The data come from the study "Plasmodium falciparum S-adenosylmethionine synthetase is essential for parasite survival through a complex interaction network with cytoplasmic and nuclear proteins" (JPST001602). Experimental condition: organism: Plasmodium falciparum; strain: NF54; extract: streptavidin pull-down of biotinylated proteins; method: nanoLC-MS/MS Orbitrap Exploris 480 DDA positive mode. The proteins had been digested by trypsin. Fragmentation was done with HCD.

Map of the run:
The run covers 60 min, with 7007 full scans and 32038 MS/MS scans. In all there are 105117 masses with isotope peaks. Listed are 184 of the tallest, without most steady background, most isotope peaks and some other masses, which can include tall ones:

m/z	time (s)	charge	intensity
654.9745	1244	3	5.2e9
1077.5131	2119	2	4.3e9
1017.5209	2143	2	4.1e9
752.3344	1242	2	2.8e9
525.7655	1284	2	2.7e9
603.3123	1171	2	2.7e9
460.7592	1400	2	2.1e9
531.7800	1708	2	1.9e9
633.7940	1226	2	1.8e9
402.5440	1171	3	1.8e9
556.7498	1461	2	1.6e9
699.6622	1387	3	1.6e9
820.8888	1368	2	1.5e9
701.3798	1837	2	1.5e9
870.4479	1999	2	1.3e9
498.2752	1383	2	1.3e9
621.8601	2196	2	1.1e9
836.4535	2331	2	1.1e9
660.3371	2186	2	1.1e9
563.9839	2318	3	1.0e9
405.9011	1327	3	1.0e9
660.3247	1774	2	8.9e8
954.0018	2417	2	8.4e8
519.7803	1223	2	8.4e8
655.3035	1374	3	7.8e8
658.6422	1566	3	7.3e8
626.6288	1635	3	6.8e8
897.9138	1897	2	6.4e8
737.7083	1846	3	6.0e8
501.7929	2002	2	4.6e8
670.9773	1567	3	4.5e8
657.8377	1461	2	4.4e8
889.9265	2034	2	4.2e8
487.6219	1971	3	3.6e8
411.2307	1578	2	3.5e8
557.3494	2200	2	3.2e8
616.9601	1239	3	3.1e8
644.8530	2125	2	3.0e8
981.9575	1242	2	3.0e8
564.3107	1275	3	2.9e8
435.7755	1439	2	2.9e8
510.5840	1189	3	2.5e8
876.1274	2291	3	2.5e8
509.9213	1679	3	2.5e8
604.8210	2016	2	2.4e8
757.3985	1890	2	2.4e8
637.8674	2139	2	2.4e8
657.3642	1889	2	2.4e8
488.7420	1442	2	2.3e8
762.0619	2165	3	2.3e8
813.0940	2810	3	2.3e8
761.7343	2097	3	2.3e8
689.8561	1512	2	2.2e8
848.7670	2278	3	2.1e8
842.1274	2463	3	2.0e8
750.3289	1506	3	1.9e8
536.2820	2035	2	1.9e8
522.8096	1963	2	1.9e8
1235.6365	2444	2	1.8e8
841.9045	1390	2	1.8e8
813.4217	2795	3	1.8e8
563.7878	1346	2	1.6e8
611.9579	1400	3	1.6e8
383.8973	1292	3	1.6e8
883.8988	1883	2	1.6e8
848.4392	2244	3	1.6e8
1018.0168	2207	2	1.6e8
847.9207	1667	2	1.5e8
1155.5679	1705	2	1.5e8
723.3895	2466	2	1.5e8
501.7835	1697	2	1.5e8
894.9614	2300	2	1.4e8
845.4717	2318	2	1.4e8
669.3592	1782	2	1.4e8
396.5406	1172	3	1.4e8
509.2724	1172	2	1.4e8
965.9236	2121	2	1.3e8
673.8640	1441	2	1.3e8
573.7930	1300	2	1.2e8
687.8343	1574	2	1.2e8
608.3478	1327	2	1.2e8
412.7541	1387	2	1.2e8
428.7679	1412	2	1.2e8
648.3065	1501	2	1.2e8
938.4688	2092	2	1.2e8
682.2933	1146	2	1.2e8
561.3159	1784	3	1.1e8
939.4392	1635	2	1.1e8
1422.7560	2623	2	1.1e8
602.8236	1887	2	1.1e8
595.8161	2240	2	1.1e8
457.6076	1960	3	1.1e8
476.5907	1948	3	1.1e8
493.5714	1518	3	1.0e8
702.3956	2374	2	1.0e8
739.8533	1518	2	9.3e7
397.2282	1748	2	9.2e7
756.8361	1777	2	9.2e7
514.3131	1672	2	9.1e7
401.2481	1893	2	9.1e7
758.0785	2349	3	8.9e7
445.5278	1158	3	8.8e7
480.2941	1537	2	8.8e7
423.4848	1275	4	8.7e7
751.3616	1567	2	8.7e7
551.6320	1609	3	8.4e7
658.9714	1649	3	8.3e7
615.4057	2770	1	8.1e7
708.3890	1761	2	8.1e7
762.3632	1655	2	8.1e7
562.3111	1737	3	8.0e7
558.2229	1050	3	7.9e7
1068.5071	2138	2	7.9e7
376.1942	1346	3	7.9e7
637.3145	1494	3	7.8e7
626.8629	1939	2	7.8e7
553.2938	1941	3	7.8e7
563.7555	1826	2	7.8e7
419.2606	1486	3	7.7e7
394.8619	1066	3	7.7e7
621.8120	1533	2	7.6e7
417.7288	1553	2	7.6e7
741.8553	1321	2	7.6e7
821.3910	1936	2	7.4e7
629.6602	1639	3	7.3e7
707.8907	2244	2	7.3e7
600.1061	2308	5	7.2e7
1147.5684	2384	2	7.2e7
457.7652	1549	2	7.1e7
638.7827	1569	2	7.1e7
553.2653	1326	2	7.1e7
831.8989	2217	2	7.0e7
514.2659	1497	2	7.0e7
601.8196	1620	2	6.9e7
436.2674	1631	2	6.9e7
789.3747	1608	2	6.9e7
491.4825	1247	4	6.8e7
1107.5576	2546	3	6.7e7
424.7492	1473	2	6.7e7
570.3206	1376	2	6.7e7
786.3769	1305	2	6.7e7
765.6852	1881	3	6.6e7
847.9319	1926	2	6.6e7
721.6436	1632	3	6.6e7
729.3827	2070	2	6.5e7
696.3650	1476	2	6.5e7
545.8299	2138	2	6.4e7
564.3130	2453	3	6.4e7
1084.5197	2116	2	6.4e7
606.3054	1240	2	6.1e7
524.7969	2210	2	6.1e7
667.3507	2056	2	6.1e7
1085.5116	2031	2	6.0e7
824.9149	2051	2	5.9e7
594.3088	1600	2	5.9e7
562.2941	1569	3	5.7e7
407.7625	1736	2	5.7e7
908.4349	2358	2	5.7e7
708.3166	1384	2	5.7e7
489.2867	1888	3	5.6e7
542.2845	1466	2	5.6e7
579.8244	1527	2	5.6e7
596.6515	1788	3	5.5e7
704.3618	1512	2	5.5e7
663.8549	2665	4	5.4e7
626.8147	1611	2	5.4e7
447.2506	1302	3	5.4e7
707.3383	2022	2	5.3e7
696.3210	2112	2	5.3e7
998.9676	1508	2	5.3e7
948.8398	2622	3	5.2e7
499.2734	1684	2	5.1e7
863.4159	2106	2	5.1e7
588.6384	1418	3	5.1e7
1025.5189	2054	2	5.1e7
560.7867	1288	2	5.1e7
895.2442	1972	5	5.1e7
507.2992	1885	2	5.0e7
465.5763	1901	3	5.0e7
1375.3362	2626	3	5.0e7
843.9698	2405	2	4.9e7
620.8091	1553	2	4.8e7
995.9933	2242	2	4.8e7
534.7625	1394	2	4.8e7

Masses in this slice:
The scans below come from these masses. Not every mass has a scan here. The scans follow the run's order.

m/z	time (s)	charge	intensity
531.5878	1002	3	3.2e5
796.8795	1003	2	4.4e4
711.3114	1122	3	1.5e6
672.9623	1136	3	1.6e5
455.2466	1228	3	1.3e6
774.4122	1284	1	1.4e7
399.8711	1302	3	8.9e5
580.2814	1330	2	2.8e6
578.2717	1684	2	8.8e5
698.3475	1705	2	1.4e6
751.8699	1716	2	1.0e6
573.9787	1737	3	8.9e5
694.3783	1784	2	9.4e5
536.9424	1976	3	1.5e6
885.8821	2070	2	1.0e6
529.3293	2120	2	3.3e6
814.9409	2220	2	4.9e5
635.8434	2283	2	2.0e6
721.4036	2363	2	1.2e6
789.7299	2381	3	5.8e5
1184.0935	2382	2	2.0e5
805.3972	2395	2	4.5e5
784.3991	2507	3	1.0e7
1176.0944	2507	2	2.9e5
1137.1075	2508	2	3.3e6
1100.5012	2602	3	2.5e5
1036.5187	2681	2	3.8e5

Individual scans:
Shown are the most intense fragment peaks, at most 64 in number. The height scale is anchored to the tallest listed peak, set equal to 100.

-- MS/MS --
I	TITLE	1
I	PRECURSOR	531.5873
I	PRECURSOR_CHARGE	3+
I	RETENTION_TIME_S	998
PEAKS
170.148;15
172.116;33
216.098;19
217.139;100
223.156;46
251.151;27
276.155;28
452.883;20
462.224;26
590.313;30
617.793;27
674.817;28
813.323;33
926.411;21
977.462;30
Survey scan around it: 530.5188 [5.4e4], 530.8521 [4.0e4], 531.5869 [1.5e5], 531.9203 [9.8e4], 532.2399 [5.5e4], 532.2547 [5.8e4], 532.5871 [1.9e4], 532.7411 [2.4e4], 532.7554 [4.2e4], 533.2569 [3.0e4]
Likeliest peptide: MLNEQNC(+57.02)IKGEEK - very strong
Peaks accounted for: 276.155 is y2+, 462.224 is y4+, 590.313 is y5+, 977.462 is y8+, 617.793 is y10++, 674.817 is y11++, 217.139 is a2+

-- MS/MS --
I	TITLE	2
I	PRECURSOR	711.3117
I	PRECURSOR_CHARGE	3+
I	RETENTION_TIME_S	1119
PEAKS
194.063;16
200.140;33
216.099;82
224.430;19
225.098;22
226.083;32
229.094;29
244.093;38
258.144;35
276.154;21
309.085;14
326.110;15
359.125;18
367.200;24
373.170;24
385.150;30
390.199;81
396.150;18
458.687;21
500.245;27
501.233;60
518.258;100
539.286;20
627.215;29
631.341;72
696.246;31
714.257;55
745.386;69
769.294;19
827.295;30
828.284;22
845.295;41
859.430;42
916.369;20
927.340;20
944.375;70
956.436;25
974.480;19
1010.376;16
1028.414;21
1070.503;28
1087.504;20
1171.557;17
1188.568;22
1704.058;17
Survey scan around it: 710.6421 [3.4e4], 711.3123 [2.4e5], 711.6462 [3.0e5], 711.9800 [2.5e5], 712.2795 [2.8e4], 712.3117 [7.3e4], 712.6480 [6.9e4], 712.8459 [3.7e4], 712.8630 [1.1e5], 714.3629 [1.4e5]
Likeliest peptide: NEDMHSMVTNNNNIQNEK - very strong
Peaks accounted for: 276.154 is y2+, 390.199 is y3+, 518.258 is y4+, 631.341 is y5+, 745.386 is y6+, 859.430 is y7+, 1087.504 is y9+, 1188.568 is y10+, 244.093 is b2+, 359.125 is b3+, 627.215 is b5+, 714.257 is b6+, 845.295 is b7+, 944.375 is b8+, 258.144 is y2-H2O+, 373.170 is y3-NH3+, 500.245 is y4-H2O+, 501.233 is y4-NH3+, 956.436 is y8-NH3+, 1070.503 is y9-NH3+, 1171.557 is y10-NH3+, 226.083 is b2-H2O+, 696.246 is b6-H2O+, 827.295 is b7-H2O+, 927.340 is b8-NH3+, 216.099 is a2+, 916.369 is a8+, 225.098 is internal HS, 229.094 is internal NN

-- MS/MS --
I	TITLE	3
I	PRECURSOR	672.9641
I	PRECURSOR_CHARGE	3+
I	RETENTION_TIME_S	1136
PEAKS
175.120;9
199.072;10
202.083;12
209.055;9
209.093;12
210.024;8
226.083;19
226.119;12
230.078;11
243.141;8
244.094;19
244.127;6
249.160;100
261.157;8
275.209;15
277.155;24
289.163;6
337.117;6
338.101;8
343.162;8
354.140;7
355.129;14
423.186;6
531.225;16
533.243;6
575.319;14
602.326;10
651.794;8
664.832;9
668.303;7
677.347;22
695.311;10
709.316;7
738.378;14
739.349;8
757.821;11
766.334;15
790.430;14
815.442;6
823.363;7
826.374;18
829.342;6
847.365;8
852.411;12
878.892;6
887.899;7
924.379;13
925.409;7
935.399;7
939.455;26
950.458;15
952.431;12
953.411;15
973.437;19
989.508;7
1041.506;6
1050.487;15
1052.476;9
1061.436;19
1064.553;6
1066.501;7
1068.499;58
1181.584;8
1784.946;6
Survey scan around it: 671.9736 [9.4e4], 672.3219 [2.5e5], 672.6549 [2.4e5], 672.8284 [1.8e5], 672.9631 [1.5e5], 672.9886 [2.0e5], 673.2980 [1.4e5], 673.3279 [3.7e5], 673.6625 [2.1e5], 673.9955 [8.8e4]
Likeliest peptide: ENEINDIQHNDYENNR - very strong
Peaks accounted for: 175.120 is y1+, 289.163 is y2+, 695.311 is y5+, 924.379 is y7+, 1061.436 is y8+, 531.225 is y8++, 651.794 is y10++, 709.316 is y11++, 766.334 is y12++, 244.094 is b2+, 757.821 is y12-NH3++, 878.892 is y14-NH3++, 935.399 is y15-H2O++, 226.083 is b2-H2O+, 355.129 is b3-H2O+
Looks chimeric with: INDKC(+57.02)ESINENVNNINK (3+), giving 261.157 is y2+, 343.162 is b3+, 602.326 is y5+, 815.442 is y7+, 847.365 is b7+

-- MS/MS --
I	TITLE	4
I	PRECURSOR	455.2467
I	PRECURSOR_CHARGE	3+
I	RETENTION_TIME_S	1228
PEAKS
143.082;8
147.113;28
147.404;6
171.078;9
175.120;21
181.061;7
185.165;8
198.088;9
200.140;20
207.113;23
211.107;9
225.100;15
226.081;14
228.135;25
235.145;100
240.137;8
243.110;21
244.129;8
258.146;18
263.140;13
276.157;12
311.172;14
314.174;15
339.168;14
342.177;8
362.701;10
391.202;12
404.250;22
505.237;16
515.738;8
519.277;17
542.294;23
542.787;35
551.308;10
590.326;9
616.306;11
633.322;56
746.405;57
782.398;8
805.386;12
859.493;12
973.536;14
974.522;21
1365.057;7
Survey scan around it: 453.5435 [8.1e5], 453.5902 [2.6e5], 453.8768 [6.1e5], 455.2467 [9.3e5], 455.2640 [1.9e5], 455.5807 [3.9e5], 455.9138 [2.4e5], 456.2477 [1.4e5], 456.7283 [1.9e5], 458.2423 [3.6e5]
Likeliest peptide: YVQNILNDKEK - very strong
Peaks accounted for: 147.113 is y1+, 276.157 is y2+, 404.250 is y3+, 519.277 is y4+, 633.322 is y5+, 746.405 is y6+, 859.493 is y7+, 973.536 is y8+, 551.308 is y9++, 263.140 is b2+, 391.202 is b3+, 505.237 is b4+, 258.146 is y2-H2O+, 616.306 is y5-NH3+, 542.294 is y9-H2O++, 542.787 is y9-NH3++, 235.145 is a2+, 200.140 is internal VQ-CO, 228.135 is internal VQ, 243.110 is internal QN, 244.129 is internal DK, 342.177 is internal VQN

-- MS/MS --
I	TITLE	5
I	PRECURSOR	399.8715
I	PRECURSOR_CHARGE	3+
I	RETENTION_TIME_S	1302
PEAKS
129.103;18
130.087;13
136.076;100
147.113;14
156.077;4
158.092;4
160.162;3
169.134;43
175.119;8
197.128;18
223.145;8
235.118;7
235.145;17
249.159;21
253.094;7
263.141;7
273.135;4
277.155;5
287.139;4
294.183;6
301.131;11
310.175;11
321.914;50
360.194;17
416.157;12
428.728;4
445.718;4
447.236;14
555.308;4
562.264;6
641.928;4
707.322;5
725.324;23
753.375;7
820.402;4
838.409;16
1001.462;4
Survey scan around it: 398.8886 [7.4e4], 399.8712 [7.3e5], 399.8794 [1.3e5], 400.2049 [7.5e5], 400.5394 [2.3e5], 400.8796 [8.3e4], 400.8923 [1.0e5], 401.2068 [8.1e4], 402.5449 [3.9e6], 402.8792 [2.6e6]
Likeliest peptide: PVYIYDHYK - very strong
Peaks accounted for: 147.113 is y1+, 310.175 is y2+, 447.236 is y3+, 562.264 is y4+, 725.324 is y5+, 838.409 is y6+, 1001.462 is y7+, 197.128 is b2+, 360.194 is b3+, 129.103 is y1-H2O+, 130.087 is y1-NH3+, 707.322 is y5-H2O+, 820.402 is y6-H2O+, 169.134 is a2+, 235.145 is internal VY-CO, 249.159 is internal YI-CO, 253.094 is internal DH, 263.141 is internal VY, 273.135 is internal HY-CO, 277.155 is internal YI, 301.131 is internal HY, 416.157 is internal YDH, 136.076 is immonium Y

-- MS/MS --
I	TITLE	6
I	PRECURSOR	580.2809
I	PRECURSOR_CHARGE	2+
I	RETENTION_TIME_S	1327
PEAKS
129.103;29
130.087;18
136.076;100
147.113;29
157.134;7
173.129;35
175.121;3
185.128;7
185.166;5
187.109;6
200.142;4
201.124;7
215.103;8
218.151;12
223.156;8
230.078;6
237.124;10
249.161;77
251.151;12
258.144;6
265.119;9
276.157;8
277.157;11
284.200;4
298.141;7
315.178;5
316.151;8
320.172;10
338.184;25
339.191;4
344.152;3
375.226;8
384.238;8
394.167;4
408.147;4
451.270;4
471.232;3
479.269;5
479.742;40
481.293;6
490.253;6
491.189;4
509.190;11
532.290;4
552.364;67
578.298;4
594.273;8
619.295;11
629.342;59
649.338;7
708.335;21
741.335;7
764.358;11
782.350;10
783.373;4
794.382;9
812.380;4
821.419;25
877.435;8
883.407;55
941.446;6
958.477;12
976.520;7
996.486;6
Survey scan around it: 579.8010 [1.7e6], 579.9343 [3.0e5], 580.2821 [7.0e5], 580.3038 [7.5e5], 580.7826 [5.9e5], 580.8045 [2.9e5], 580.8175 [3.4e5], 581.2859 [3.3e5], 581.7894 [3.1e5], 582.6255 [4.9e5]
Likeliest peptide: YITYEDVEK - very strong
Peaks accounted for: 147.113 is y1+, 276.157 is y2+, 375.226 is y3+, 490.253 is y4+, 619.295 is y5+, 782.350 is y6+, 883.407 is y7+, 996.486 is y8+, 277.157 is b2+, 129.103 is y1-H2O+, 130.087 is y1-NH3+, 258.144 is y2-H2O+, 764.358 is y6-H2O+, 249.161 is a2+, 509.190 is internal TYED, 136.076 is immonium Y
Looks chimeric with: SIHLNDNFAK (2+), giving 201.124 is b2+, 218.151 is y2+, 338.184 is b3+, 451.270 is b4+, 708.335 is y6+, 794.382 is b7+, 821.419 is y7+, 941.446 is b8+, 958.477 is y8+

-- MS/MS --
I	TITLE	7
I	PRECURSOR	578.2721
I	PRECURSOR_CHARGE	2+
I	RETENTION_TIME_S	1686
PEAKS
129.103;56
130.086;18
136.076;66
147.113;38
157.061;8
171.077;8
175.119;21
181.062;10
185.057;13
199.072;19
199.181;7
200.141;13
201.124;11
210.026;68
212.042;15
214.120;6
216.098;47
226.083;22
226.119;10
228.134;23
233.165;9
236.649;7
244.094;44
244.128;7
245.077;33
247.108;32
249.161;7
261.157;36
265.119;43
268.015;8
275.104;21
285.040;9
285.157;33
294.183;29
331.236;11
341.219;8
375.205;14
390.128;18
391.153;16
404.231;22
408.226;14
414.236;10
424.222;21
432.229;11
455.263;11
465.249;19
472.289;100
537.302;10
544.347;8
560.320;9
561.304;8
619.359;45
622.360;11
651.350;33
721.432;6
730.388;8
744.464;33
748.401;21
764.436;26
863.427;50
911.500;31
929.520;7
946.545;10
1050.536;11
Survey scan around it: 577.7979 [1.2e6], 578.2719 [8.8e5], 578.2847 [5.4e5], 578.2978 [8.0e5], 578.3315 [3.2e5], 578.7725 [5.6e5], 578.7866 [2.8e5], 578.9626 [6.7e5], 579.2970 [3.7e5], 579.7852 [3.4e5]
Likeliest peptide: EYDEFPSLR - very strong
Peaks accounted for: 175.119 is y1+, 472.289 is y4+, 236.649 is y4++, 619.359 is y5+, 748.401 is y6+, 863.427 is y7+, 455.263 is y4-NH3+, 228.134 is y4-NH3++, 730.388 is y6-H2O+, 275.104 is b2-H2O+, 390.128 is b3-H2O+, 265.119 is a2+, 136.076 is immonium Y

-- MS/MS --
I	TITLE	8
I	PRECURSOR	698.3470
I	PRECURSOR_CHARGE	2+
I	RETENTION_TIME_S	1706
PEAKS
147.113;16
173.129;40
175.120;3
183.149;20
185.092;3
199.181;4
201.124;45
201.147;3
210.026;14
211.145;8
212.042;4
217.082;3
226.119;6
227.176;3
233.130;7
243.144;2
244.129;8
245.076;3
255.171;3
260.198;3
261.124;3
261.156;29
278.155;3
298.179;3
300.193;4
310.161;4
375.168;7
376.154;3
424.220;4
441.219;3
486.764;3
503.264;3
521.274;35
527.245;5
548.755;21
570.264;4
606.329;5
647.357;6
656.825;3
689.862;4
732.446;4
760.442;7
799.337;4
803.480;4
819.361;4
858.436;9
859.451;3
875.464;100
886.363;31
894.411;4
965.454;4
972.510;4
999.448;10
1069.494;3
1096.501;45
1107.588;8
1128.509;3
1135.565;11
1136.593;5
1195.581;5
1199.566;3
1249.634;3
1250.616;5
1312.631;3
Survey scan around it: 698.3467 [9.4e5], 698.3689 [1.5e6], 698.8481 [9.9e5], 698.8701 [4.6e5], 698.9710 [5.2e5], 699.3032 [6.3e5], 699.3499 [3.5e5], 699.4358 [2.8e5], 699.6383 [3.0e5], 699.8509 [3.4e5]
Likeliest peptide: SIVPISNDEYMK - very strong
Peaks accounted for: 147.113 is y1+, 278.155 is y2+, 441.219 is y3+, 570.264 is y4+, 799.337 is y6+, 886.363 is y7+, 999.448 is y8+, 1096.501 is y9+, 548.755 is y9++, 1195.581 is y10+, 201.124 is b2+, 300.193 is b3+, 261.124 is y2-NH3+, 173.129 is a2+, 298.179 is internal PIS, 527.245 is internal PISND

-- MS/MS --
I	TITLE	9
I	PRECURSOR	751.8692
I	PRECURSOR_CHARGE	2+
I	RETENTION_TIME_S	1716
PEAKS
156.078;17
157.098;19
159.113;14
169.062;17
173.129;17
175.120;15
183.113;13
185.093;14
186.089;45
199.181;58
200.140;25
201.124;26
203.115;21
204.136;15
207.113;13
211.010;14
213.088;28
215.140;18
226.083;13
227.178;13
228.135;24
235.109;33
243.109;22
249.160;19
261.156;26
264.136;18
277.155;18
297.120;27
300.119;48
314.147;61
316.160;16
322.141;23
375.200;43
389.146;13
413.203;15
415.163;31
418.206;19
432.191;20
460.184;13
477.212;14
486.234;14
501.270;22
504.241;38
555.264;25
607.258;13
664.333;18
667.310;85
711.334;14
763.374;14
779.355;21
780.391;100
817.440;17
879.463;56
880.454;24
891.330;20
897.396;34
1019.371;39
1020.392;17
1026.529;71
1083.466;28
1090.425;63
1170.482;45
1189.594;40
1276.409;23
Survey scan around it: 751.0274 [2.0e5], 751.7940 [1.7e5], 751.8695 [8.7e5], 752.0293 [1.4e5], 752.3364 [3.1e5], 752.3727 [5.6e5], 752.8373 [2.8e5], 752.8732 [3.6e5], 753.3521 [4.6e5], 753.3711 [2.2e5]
Likeliest peptide: ANQYFVLYENNK - very strong
Peaks accounted for: 261.156 is y2+, 375.200 is y3+, 504.241 is y4+, 667.310 is y5+, 780.391 is y6+, 879.463 is y7+, 1026.529 is y8+, 1189.594 is y9+, 186.089 is b2+, 314.147 is b3+, 477.212 is b4+, 486.234 is y4-H2O+, 763.374 is y6-NH3+, 169.062 is b2-NH3+, 297.120 is b3-NH3+, 460.184 is b4-NH3+, 607.258 is b5-NH3+

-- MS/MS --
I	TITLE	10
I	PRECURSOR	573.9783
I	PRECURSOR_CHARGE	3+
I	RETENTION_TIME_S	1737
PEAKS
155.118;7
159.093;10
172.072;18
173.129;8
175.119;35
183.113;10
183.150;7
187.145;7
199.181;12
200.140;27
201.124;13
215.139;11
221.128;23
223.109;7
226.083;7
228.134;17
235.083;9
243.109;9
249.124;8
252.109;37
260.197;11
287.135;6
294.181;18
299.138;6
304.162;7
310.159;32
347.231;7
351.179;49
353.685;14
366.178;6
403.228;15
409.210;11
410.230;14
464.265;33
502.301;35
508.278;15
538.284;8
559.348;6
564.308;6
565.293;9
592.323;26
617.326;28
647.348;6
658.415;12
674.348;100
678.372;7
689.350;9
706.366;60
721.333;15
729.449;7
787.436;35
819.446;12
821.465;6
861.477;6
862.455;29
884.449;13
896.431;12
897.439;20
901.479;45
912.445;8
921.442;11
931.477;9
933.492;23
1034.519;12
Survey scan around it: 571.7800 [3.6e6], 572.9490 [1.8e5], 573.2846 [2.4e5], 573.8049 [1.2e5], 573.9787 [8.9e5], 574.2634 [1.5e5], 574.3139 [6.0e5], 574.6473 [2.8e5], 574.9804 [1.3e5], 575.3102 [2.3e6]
Likeliest peptide: NHVIQNLNIGDVVER - very strong
Peaks accounted for: 175.119 is y1+, 304.162 is y2+, 403.228 is y3+, 502.301 is y4+, 617.326 is y5+, 674.348 is y6+, 787.436 is y7+, 901.479 is y8+, 252.109 is b2+, 351.179 is b3+, 464.265 is b4+, 592.323 is b5+, 706.366 is b6+, 353.685 is b6++, 819.446 is b7+, 410.230 is b7++, 933.492 is b8+, 287.135 is y2-NH3+, 884.449 is y8-NH3+, 235.083 is b2-NH3+, 678.372 is a6+, 200.140 is internal NL-CO, 228.134 is internal NL, 243.109 is internal QN

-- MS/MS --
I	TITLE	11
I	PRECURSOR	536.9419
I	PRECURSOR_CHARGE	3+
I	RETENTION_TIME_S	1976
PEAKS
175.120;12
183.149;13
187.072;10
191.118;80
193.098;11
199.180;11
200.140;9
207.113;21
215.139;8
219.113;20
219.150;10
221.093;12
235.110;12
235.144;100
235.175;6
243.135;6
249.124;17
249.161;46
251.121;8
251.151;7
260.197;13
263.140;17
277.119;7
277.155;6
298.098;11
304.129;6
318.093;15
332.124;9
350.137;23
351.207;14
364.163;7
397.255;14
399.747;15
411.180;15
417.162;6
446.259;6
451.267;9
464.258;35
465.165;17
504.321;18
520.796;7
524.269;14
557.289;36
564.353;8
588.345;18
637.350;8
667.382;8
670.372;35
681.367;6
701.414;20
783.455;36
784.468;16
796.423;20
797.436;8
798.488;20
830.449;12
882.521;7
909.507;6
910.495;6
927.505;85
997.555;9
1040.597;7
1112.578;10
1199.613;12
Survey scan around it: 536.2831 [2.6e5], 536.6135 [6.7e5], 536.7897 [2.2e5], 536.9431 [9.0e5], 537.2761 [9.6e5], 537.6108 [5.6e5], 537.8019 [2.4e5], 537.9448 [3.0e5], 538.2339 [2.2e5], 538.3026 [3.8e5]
Likeliest peptide: YVFSDDVLIC(+57.02)HIK - very strong
Peaks accounted for: 260.197 is y2+, 397.255 is y3+, 557.289 is y4+, 670.372 is y5+, 783.455 is y6+, 882.521 is y7+, 997.555 is y8+, 1112.578 is y9+, 1199.613 is y10+, 263.140 is b2+, 235.144 is a2+, 318.093 is internal SDD, 332.124 is internal FSD-H2O, 350.137 is internal FSD, 411.180 is internal IC(+57.02)H, 417.162 is internal SDDV, 465.165 is internal FSDD, 524.269 is internal LIC(+57.02)H
Looks chimeric with: AFEGYLPEHILYR (3+), giving 175.120 is y1+, 219.113 is b2+, 451.267 is y3+, 564.353 is y4+, 701.414 is y5+, 830.449 is y6+, 927.505 is y7+, 1040.597 is y8+

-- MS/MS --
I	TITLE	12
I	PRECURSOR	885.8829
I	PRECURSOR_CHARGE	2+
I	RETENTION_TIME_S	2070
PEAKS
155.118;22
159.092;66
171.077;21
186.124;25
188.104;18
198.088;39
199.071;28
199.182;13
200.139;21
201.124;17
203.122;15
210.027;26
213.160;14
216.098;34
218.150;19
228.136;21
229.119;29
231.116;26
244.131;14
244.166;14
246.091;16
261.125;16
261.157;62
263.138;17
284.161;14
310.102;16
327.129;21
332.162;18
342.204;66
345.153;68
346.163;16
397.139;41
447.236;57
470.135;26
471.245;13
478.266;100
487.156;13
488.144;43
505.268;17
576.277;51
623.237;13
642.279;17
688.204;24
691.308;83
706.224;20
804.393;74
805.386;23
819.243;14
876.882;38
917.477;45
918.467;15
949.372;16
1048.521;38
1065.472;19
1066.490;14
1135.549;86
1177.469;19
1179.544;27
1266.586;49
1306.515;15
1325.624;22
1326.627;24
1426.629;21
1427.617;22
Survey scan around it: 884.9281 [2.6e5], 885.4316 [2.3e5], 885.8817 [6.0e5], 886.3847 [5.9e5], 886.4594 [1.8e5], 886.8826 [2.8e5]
Likeliest peptide: QSEC(+57.02)MSMLIDEWNK - very strong
Peaks accounted for: 261.157 is y2+, 447.236 is y3+, 576.277 is y4+, 691.308 is y5+, 804.393 is y6+, 917.477 is y7+, 1048.521 is y8+, 1135.549 is y9+, 1266.586 is y10+, 1426.629 is y11+, 216.098 is b2+, 244.131 is y2-NH3+, 198.088 is b2-H2O+, 199.071 is b2-NH3+, 327.129 is b3-H2O+, 487.156 is b4-H2O+, 488.144 is b4-NH3+, 706.224 is b6-NH3+, 949.372 is b8-H2O+, 1177.469 is b10-H2O+, 1306.515 is b11-H2O+, 188.104 is a2+, 876.882 is parent-H2O++, 201.124 is internal ID-CO, 229.119 is internal ID, 342.204 is internal LID, 471.245 is internal LIDE, 159.092 is immonium W

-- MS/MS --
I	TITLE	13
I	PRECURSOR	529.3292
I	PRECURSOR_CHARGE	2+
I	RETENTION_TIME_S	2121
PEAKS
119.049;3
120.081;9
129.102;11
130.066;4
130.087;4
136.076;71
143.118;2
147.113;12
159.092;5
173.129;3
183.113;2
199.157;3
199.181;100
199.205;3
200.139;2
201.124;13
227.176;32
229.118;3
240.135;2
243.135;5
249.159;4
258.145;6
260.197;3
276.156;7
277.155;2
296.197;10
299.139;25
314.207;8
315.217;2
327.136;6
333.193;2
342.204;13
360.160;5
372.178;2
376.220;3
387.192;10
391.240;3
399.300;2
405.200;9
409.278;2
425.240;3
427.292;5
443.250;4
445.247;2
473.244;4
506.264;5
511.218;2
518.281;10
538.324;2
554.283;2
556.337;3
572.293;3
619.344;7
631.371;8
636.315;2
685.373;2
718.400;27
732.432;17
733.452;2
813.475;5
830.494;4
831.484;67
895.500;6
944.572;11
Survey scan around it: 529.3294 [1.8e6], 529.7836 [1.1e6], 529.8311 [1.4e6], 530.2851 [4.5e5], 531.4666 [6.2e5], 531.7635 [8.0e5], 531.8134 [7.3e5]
Likeliest peptide: IILSLLEEK - very strong
Peaks accounted for: 147.113 is y1+, 276.156 is y2+, 405.200 is y3+, 518.281 is y4+, 631.371 is y5+, 718.400 is y6+, 831.484 is y7+, 944.572 is y8+, 227.176 is b2+, 427.292 is b4+, 129.102 is y1-H2O+, 130.087 is y1-NH3+, 258.145 is y2-H2O+, 387.192 is y3-H2O+, 813.475 is y7-H2O+, 409.278 is b4-H2O+, 199.181 is a2+, 399.300 is a4+, 173.129 is internal LS-CO, 183.113 is internal LS-H2O, 201.124 is internal LS, 243.135 is internal LE, 296.197 is internal ILS-H2O, 314.207 is internal ILS, 372.178 is internal LEE, 443.250 is internal SLLE

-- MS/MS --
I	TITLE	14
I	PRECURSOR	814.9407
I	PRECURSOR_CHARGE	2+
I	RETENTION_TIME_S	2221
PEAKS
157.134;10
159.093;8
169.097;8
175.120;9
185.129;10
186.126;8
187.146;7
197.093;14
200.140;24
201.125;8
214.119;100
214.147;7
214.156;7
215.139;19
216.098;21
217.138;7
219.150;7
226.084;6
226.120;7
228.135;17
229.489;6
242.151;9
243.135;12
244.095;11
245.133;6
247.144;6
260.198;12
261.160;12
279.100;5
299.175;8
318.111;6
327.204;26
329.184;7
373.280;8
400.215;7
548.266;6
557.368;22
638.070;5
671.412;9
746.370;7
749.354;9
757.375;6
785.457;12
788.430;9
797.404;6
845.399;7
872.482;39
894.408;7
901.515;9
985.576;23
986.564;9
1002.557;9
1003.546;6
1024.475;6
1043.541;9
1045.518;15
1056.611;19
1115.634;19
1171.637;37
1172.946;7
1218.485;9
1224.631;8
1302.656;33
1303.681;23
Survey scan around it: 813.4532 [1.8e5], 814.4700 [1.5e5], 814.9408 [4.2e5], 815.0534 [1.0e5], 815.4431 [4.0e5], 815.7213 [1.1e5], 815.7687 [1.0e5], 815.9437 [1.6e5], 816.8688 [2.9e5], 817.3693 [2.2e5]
Likeliest peptide: VNIMDALSNNPSLIK - very strong
Peaks accounted for: 260.198 is y2+, 373.280 is y3+, 557.368 is y5+, 671.412 is y6+, 785.457 is y7+, 872.482 is y8+, 985.576 is y9+, 1056.611 is y10+, 1171.637 is y11+, 214.119 is b2+, 327.204 is b3+, 197.093 is b2-NH3+, 186.126 is a2+, 157.134 is internal AL-CO, 185.129 is internal AL, 200.140 is internal NI-CO, 201.125 is internal LS, 217.138 is internal IM-CO, 228.135 is internal NI, 245.133 is internal IM, 318.111 is internal MDA

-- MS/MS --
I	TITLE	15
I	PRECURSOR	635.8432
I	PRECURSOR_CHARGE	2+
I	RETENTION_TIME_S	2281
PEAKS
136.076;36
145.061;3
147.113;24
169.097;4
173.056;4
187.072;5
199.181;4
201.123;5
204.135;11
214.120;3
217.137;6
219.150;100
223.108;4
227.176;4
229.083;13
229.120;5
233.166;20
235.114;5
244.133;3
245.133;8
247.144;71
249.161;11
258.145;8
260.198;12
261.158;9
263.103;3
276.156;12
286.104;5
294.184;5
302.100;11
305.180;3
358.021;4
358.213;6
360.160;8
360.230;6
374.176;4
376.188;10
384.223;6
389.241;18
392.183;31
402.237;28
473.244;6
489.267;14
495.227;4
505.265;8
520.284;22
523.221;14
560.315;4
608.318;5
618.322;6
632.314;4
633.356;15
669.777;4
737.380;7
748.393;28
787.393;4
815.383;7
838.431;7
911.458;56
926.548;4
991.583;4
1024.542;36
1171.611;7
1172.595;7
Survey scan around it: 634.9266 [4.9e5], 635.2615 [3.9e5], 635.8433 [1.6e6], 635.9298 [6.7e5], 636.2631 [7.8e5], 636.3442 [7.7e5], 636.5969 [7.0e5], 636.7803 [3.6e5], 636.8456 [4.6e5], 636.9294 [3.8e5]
Likeliest peptide: VFIYDIMIEK - very strong
Peaks accounted for: 147.113 is y1+, 276.156 is y2+, 389.241 is y3+, 520.284 is y4+, 748.393 is y6+, 911.458 is y7+, 1024.542 is y8+, 1171.611 is y9+, 247.144 is b2+, 360.230 is b3+, 258.145 is y2-H2O+, 219.150 is a2+, 201.123 is internal DI-CO, 217.137 is internal IM-CO, 229.120 is internal DI, 233.166 is internal FI-CO, 245.133 is internal IM, 261.158 is internal FI, 360.160 is internal DIM, 374.176 is internal MIE, 392.183 is internal IYD, 473.244 is internal DIMI, 505.265 is internal IYDI, 523.221 is internal YDIM, 136.076 is immonium Y

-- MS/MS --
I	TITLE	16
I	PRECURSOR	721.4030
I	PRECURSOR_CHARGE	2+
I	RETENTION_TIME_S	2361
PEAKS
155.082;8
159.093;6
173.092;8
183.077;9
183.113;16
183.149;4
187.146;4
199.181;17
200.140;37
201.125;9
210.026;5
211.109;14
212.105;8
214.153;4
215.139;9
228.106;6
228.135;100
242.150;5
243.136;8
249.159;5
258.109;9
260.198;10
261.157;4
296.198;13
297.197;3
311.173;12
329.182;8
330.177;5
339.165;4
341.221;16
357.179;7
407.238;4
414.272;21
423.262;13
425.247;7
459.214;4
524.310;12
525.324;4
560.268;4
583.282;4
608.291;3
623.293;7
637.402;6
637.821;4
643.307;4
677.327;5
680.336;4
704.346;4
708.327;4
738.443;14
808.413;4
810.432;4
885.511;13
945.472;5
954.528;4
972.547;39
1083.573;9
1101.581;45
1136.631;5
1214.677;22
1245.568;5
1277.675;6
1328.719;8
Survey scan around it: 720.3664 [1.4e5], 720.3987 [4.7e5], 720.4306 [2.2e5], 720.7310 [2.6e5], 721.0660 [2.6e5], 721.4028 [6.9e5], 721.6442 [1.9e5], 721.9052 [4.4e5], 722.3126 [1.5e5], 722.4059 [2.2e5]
Likeliest peptide: INIESFTLTYIK - very strong
Peaks accounted for: 260.198 is y2+, 423.262 is y3+, 524.310 is y4+, 637.402 is y5+, 738.443 is y6+, 885.511 is y7+, 972.547 is y8+, 1101.581 is y9+, 1214.677 is y10+, 1328.719 is y11+, 228.135 is b2+, 341.221 is b3+, 954.528 is y8-H2O+, 1083.573 is y9-H2O+, 211.109 is b2-NH3+, 1277.675 is b11-H2O+, 200.140 is a2+, 187.146 is internal TL-CO, 215.139 is internal TL, 243.136 is internal IE, 339.165 is internal NIE-H2O, 357.179 is internal NIE

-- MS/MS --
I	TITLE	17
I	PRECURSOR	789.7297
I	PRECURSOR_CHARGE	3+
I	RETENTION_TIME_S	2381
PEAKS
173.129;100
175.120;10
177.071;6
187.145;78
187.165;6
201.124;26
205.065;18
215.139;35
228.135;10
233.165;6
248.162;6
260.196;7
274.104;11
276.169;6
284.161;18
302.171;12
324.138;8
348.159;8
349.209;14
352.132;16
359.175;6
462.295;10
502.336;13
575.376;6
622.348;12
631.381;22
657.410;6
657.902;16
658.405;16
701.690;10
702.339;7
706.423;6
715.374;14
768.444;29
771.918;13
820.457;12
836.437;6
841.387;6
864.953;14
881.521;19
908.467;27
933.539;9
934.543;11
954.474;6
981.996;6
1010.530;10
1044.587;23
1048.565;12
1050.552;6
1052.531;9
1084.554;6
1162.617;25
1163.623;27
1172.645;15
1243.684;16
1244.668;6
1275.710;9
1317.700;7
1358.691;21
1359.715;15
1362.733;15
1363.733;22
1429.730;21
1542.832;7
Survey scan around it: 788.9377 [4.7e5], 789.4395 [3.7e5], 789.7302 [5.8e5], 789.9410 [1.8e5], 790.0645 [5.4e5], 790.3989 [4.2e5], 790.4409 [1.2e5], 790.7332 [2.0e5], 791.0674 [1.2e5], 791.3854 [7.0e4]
Likeliest peptide: TVM(+15.99)GFSGELADAQYLHELLTR - very strong
Peaks accounted for: 175.120 is y1+, 276.169 is y2+, 502.336 is y4+, 631.381 is y5+, 768.444 is y6+, 881.521 is y7+, 1044.587 is y8+, 1172.645 is y9+, 1243.684 is y10+, 622.348 is y10++, 1358.691 is y11+, 1429.730 is y12+, 715.374 is y12++, 1542.832 is y13+, 771.918 is y13++, 836.437 is y14++, 864.953 is y15++, 908.467 is y16++, 981.996 is y17++, 201.124 is b2+, 348.159 is b3+, 284.161 is b3-CH4SO+, 173.129 is a2+, 177.071 is internal M(+15.99)G-CO, 205.065 is internal M(+15.99)G, 274.104 is internal SGE, 352.132 is internal M(+15.99)GF
Looks chimeric with: TLSLNDLNMIITTK (2+), giving 215.139 is b2+, 248.162 is y2+, 302.171 is b3+, 349.209 is y3+, 462.295 is y4+, 575.376 is y5+, 706.423 is y6+, 820.457 is y7+, 933.539 is y8+, 1162.617 is y10+, 1362.733 is y12+

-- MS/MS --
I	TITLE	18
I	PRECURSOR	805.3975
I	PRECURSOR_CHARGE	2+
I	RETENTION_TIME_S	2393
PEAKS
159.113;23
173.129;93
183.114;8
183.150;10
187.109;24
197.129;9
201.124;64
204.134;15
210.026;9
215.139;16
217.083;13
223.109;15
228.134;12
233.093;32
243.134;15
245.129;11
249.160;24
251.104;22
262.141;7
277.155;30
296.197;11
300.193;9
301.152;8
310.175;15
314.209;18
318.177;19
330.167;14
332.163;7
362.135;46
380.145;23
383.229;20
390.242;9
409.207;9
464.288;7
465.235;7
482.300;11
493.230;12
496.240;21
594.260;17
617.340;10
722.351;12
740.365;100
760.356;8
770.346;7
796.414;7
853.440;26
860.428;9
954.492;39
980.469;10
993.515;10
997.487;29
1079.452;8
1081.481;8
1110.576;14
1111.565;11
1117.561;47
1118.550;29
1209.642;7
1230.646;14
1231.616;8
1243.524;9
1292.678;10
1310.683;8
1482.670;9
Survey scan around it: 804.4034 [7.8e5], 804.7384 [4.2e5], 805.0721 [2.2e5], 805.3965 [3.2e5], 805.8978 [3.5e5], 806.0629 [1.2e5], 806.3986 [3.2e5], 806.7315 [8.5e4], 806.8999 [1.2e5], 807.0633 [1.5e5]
Likeliest peptide: YSELYTLPFSFDK - very strong
Peaks accounted for: 262.141 is y2+, 409.207 is y3+, 496.240 is y4+, 740.365 is y6+, 853.440 is y7+, 954.492 is y8+, 1117.561 is y9+, 1230.646 is y10+, 251.104 is b2+, 380.145 is b3+, 493.230 is b4+, 722.351 is y6-H2O+, 233.093 is b2-H2O+, 362.135 is b3-H2O+, 223.109 is a2+, 465.235 is a4+, 330.167 is internal SEL, 332.163 is internal PFS, 594.260 is internal PFSFD

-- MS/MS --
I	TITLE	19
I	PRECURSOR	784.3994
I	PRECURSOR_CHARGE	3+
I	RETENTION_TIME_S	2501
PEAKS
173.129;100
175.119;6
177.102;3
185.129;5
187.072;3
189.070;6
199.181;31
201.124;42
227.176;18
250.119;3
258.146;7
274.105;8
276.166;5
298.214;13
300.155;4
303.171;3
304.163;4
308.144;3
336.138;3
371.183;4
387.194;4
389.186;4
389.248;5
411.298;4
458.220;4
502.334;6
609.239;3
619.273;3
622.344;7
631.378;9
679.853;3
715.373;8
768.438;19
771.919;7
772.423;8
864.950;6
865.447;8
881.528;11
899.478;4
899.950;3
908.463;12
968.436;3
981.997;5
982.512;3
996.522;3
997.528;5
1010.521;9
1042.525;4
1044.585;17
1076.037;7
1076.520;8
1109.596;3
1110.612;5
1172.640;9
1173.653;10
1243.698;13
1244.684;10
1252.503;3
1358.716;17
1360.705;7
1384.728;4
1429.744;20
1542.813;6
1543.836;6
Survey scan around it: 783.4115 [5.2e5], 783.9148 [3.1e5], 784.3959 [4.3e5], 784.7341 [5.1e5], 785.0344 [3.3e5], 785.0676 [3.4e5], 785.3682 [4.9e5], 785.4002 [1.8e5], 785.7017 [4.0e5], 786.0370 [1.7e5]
Compared with scan 17, this peptide measures about 15.99 Da lighter. Recurring here: that scan's y11+, y12+, y12++, y13+, y13++, y15++, y16++ and y17++.
Likeliest peptide: TVMGFSGELADAQYLHELLTR - very strong
Peaks accounted for: 175.119 is y1+, 276.166 is y2+, 389.248 is y3+, 502.334 is y4+, 631.378 is y5+, 768.438 is y6+, 881.528 is y7+, 1044.585 is y8+, 1172.640 is y9+, 1243.698 is y10+, 622.344 is y10++, 1358.716 is y11+, 679.853 is y11++, 1429.744 is y12+, 715.373 is y12++, 1542.813 is y13+, 771.919 is y13++, 864.950 is y15++, 908.463 is y16++, 981.997 is y17++, 1010.521 is y18++, 1076.037 is y19++, 201.124 is b2+, 389.186 is b4+, 899.950 is y16-NH3++, 173.129 is a2+, 304.163 is a3+, 185.129 is internal LA, 187.072 is internal GE, 189.070 is internal MG, 199.181 is internal LL-CO, 227.176 is internal LL, 274.105 is internal SGE, 300.155 is internal GEL, 336.138 is internal MGF, 772.423 is y13++ M+1, 865.447 is y15++ M+1, 1173.653 is y9+ M+1

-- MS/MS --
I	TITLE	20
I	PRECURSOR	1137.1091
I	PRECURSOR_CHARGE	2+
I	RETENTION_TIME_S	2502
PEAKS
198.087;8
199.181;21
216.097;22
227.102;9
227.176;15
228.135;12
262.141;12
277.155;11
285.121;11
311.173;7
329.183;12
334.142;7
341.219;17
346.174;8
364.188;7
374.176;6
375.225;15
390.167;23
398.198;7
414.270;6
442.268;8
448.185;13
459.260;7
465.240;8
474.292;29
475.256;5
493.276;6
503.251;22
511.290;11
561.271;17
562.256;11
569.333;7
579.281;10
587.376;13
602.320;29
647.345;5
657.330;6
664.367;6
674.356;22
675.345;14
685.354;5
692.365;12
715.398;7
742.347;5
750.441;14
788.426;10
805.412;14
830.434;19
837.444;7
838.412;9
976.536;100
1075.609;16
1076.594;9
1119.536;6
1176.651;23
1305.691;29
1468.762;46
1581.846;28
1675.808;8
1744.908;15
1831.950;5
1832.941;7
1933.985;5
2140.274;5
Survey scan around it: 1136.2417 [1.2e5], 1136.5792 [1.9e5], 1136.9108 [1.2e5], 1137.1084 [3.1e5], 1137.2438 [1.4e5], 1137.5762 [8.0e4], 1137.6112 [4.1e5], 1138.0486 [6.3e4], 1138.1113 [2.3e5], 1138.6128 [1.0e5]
Likeliest peptide: IINTSYLYETVPEYIVLDK - very strong
Peaks accounted for: 262.141 is y2+, 375.225 is y3+, 474.292 is y4+, 587.376 is y5+, 750.441 is y6+, 976.536 is y8+, 1075.609 is y9+, 1176.651 is y10+, 1305.691 is y11+, 1468.762 is y12+, 1581.846 is y13+, 1744.908 is y14+, 1831.950 is y15+, 227.176 is b2+, 341.219 is b3+, 442.268 is b4+, 692.365 is b6+, 511.290 is b5-H2O+, 674.356 is b6-H2O+, 788.426 is b7-NH3+, 199.181 is a2+, 414.270 is a4+, 664.367 is a6+, 198.087 is internal NT-H2O, 216.097 is internal NT, 227.102 is internal PE, 228.135 is internal IN, 277.155 is internal YL, 311.173 is internal INT-H2O, 329.183 is internal INT, 346.174 is internal SYL-H2O, 364.188 is internal SYL, 390.167 is internal PEY, 503.251 is internal PEYI, 602.320 is internal PEYIV, 1832.941 is y15+ M+1

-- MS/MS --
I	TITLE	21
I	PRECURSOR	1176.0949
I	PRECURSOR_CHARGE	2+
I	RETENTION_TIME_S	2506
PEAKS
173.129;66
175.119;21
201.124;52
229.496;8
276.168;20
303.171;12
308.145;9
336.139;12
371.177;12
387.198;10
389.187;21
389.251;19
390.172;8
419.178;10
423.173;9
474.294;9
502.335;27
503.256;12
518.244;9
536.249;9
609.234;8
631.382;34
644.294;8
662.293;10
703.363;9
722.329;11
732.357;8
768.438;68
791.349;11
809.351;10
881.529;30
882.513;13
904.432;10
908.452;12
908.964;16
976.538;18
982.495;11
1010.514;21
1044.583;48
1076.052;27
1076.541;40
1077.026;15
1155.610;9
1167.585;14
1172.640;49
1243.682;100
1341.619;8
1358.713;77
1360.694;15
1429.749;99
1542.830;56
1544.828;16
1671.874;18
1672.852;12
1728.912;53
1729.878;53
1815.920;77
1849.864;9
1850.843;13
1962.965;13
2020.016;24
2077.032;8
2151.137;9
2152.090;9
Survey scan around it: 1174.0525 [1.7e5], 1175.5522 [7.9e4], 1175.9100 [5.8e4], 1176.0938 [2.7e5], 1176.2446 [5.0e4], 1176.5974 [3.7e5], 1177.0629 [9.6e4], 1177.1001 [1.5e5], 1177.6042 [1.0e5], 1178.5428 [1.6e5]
Same neutral mass as scan 19, at another charge and at about the same time. Recurring here: that scan's y7+, y8+, y9+, y10+, y11+, y12+, y13+ and y18++.
Likeliest peptide: TVMGFSGELADAQYLHELLTR - very strong
Peaks accounted for: 175.119 is y1+, 276.168 is y2+, 389.251 is y3+, 502.335 is y4+, 631.382 is y5+, 768.438 is y6+, 881.529 is y7+, 1044.583 is y8+, 1172.640 is y9+, 1243.682 is y10+, 1358.713 is y11+, 1429.749 is y12+, 1542.830 is y13+, 1671.874 is y14+, 1728.912 is y15+, 1815.920 is y16+, 2020.016 is y18+, 1010.514 is y18++, 201.124 is b2+, 389.187 is b4+, 536.249 is b5+, 809.351 is b8+, 1849.864 is b17+, 1155.610 is y9-NH3+, 371.177 is b4-H2O+, 518.244 is b5-H2O+, 662.293 is b7-H2O+, 791.349 is b8-H2O+, 904.432 is b9-H2O+, 173.129 is a2+, 1167.585 is parent-NH3++, 336.139 is internal MGF, 423.173 is internal MGFS

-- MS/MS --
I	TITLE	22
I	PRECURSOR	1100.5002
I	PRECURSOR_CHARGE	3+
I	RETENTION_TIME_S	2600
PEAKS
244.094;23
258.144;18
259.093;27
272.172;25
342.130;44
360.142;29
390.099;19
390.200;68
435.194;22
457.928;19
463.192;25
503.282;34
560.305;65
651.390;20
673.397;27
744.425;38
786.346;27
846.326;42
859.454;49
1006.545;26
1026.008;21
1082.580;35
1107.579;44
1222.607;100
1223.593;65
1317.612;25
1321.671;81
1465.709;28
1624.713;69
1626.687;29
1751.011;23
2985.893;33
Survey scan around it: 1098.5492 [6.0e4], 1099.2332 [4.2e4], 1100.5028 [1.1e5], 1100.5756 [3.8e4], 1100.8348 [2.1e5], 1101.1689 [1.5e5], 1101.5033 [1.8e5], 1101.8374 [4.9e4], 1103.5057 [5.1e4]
Likeliest peptide: EETFNNENDIEGNTEEIVDTFDALGLNEK - strong
Peaks accounted for: 390.200 is y3+, 503.282 is y4+, 560.305 is y5+, 673.397 is y6+, 744.425 is y7+, 859.454 is y8+, 1107.579 is y10+, 1222.607 is y11+, 1321.671 is y12+, 259.093 is b2+, 360.142 is b3+, 258.144 is y2-H2O+, 342.130 is b3-H2O+, 846.326 is b7-H2O+, 244.094 is internal NE

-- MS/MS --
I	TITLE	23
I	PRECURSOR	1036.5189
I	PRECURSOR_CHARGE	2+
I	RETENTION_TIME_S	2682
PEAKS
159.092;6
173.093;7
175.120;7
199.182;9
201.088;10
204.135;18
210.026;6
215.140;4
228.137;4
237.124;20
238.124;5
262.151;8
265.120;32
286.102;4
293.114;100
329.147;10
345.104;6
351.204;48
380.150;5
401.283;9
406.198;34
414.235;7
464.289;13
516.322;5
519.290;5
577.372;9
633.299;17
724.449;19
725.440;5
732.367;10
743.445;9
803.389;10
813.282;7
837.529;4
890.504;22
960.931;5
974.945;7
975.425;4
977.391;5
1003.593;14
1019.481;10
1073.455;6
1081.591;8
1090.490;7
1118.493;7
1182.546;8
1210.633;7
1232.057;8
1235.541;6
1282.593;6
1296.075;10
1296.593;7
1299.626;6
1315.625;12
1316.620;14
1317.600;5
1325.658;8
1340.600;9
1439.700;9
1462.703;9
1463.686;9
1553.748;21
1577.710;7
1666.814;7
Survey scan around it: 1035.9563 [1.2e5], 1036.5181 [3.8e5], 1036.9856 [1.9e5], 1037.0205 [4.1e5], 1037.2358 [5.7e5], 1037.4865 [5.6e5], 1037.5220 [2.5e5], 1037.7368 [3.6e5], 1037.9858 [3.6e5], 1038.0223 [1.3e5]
Likeliest peptide: YEIINNDEDEIFLIFGK - very strong
Peaks accounted for: 204.135 is y2+, 351.204 is y3+, 464.289 is y4+, 577.372 is y5+, 724.449 is y6+, 837.529 is y7+, 1081.591 is y9+, 1210.633 is y10+, 1325.658 is y11+, 1439.700 is y12+, 1553.748 is y13+, 1666.814 is y14+, 293.114 is b2+, 406.198 is b3+, 519.290 is b4+, 265.120 is a2+

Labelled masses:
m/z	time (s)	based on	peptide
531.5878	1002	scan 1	MLNEQNC(+57.02)IKGEEK
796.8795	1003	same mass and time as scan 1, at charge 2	MLNEQNC(+57.02)IKGEEK
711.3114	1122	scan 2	NEDMHSMVTNNNNIQNEK
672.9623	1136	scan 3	ENEINDIQHNDYENNR
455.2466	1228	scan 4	YVQNILNDKEK
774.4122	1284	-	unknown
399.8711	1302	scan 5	PVYIYDHYK
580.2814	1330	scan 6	YITYEDVEK
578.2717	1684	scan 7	EYDEFPSLR
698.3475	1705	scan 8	SIVPISNDEYMK
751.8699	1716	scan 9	ANQYFVLYENNK
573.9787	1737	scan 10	NHVIQNLNIGDVVER
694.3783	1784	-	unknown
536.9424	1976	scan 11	YVFSDDVLIC(+57.02)HIK
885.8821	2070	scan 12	QSEC(+57.02)MSMLIDEWNK
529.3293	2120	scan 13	IILSLLEEK
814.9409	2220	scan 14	VNIMDALSNNPSLIK
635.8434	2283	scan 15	VFIYDIMIEK
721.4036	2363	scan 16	INIESFTLTYIK
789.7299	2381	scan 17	TVM(+15.99)GFSGELADAQYLHELLTR
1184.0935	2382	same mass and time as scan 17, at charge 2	TVM(+15.99)GFSGELADAQYLHELLTR
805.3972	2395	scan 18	YSELYTLPFSFDK
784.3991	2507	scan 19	TVMGFSGELADAQYLHELLTR
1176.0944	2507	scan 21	TVMGFSGELADAQYLHELLTR
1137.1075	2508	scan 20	IINTSYLYETVPEYIVLDK
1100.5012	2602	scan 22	EETFNNENDIEGNTEEIVDTFDALGLNEK
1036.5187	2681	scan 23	YEIINNDEDEIFLIFGK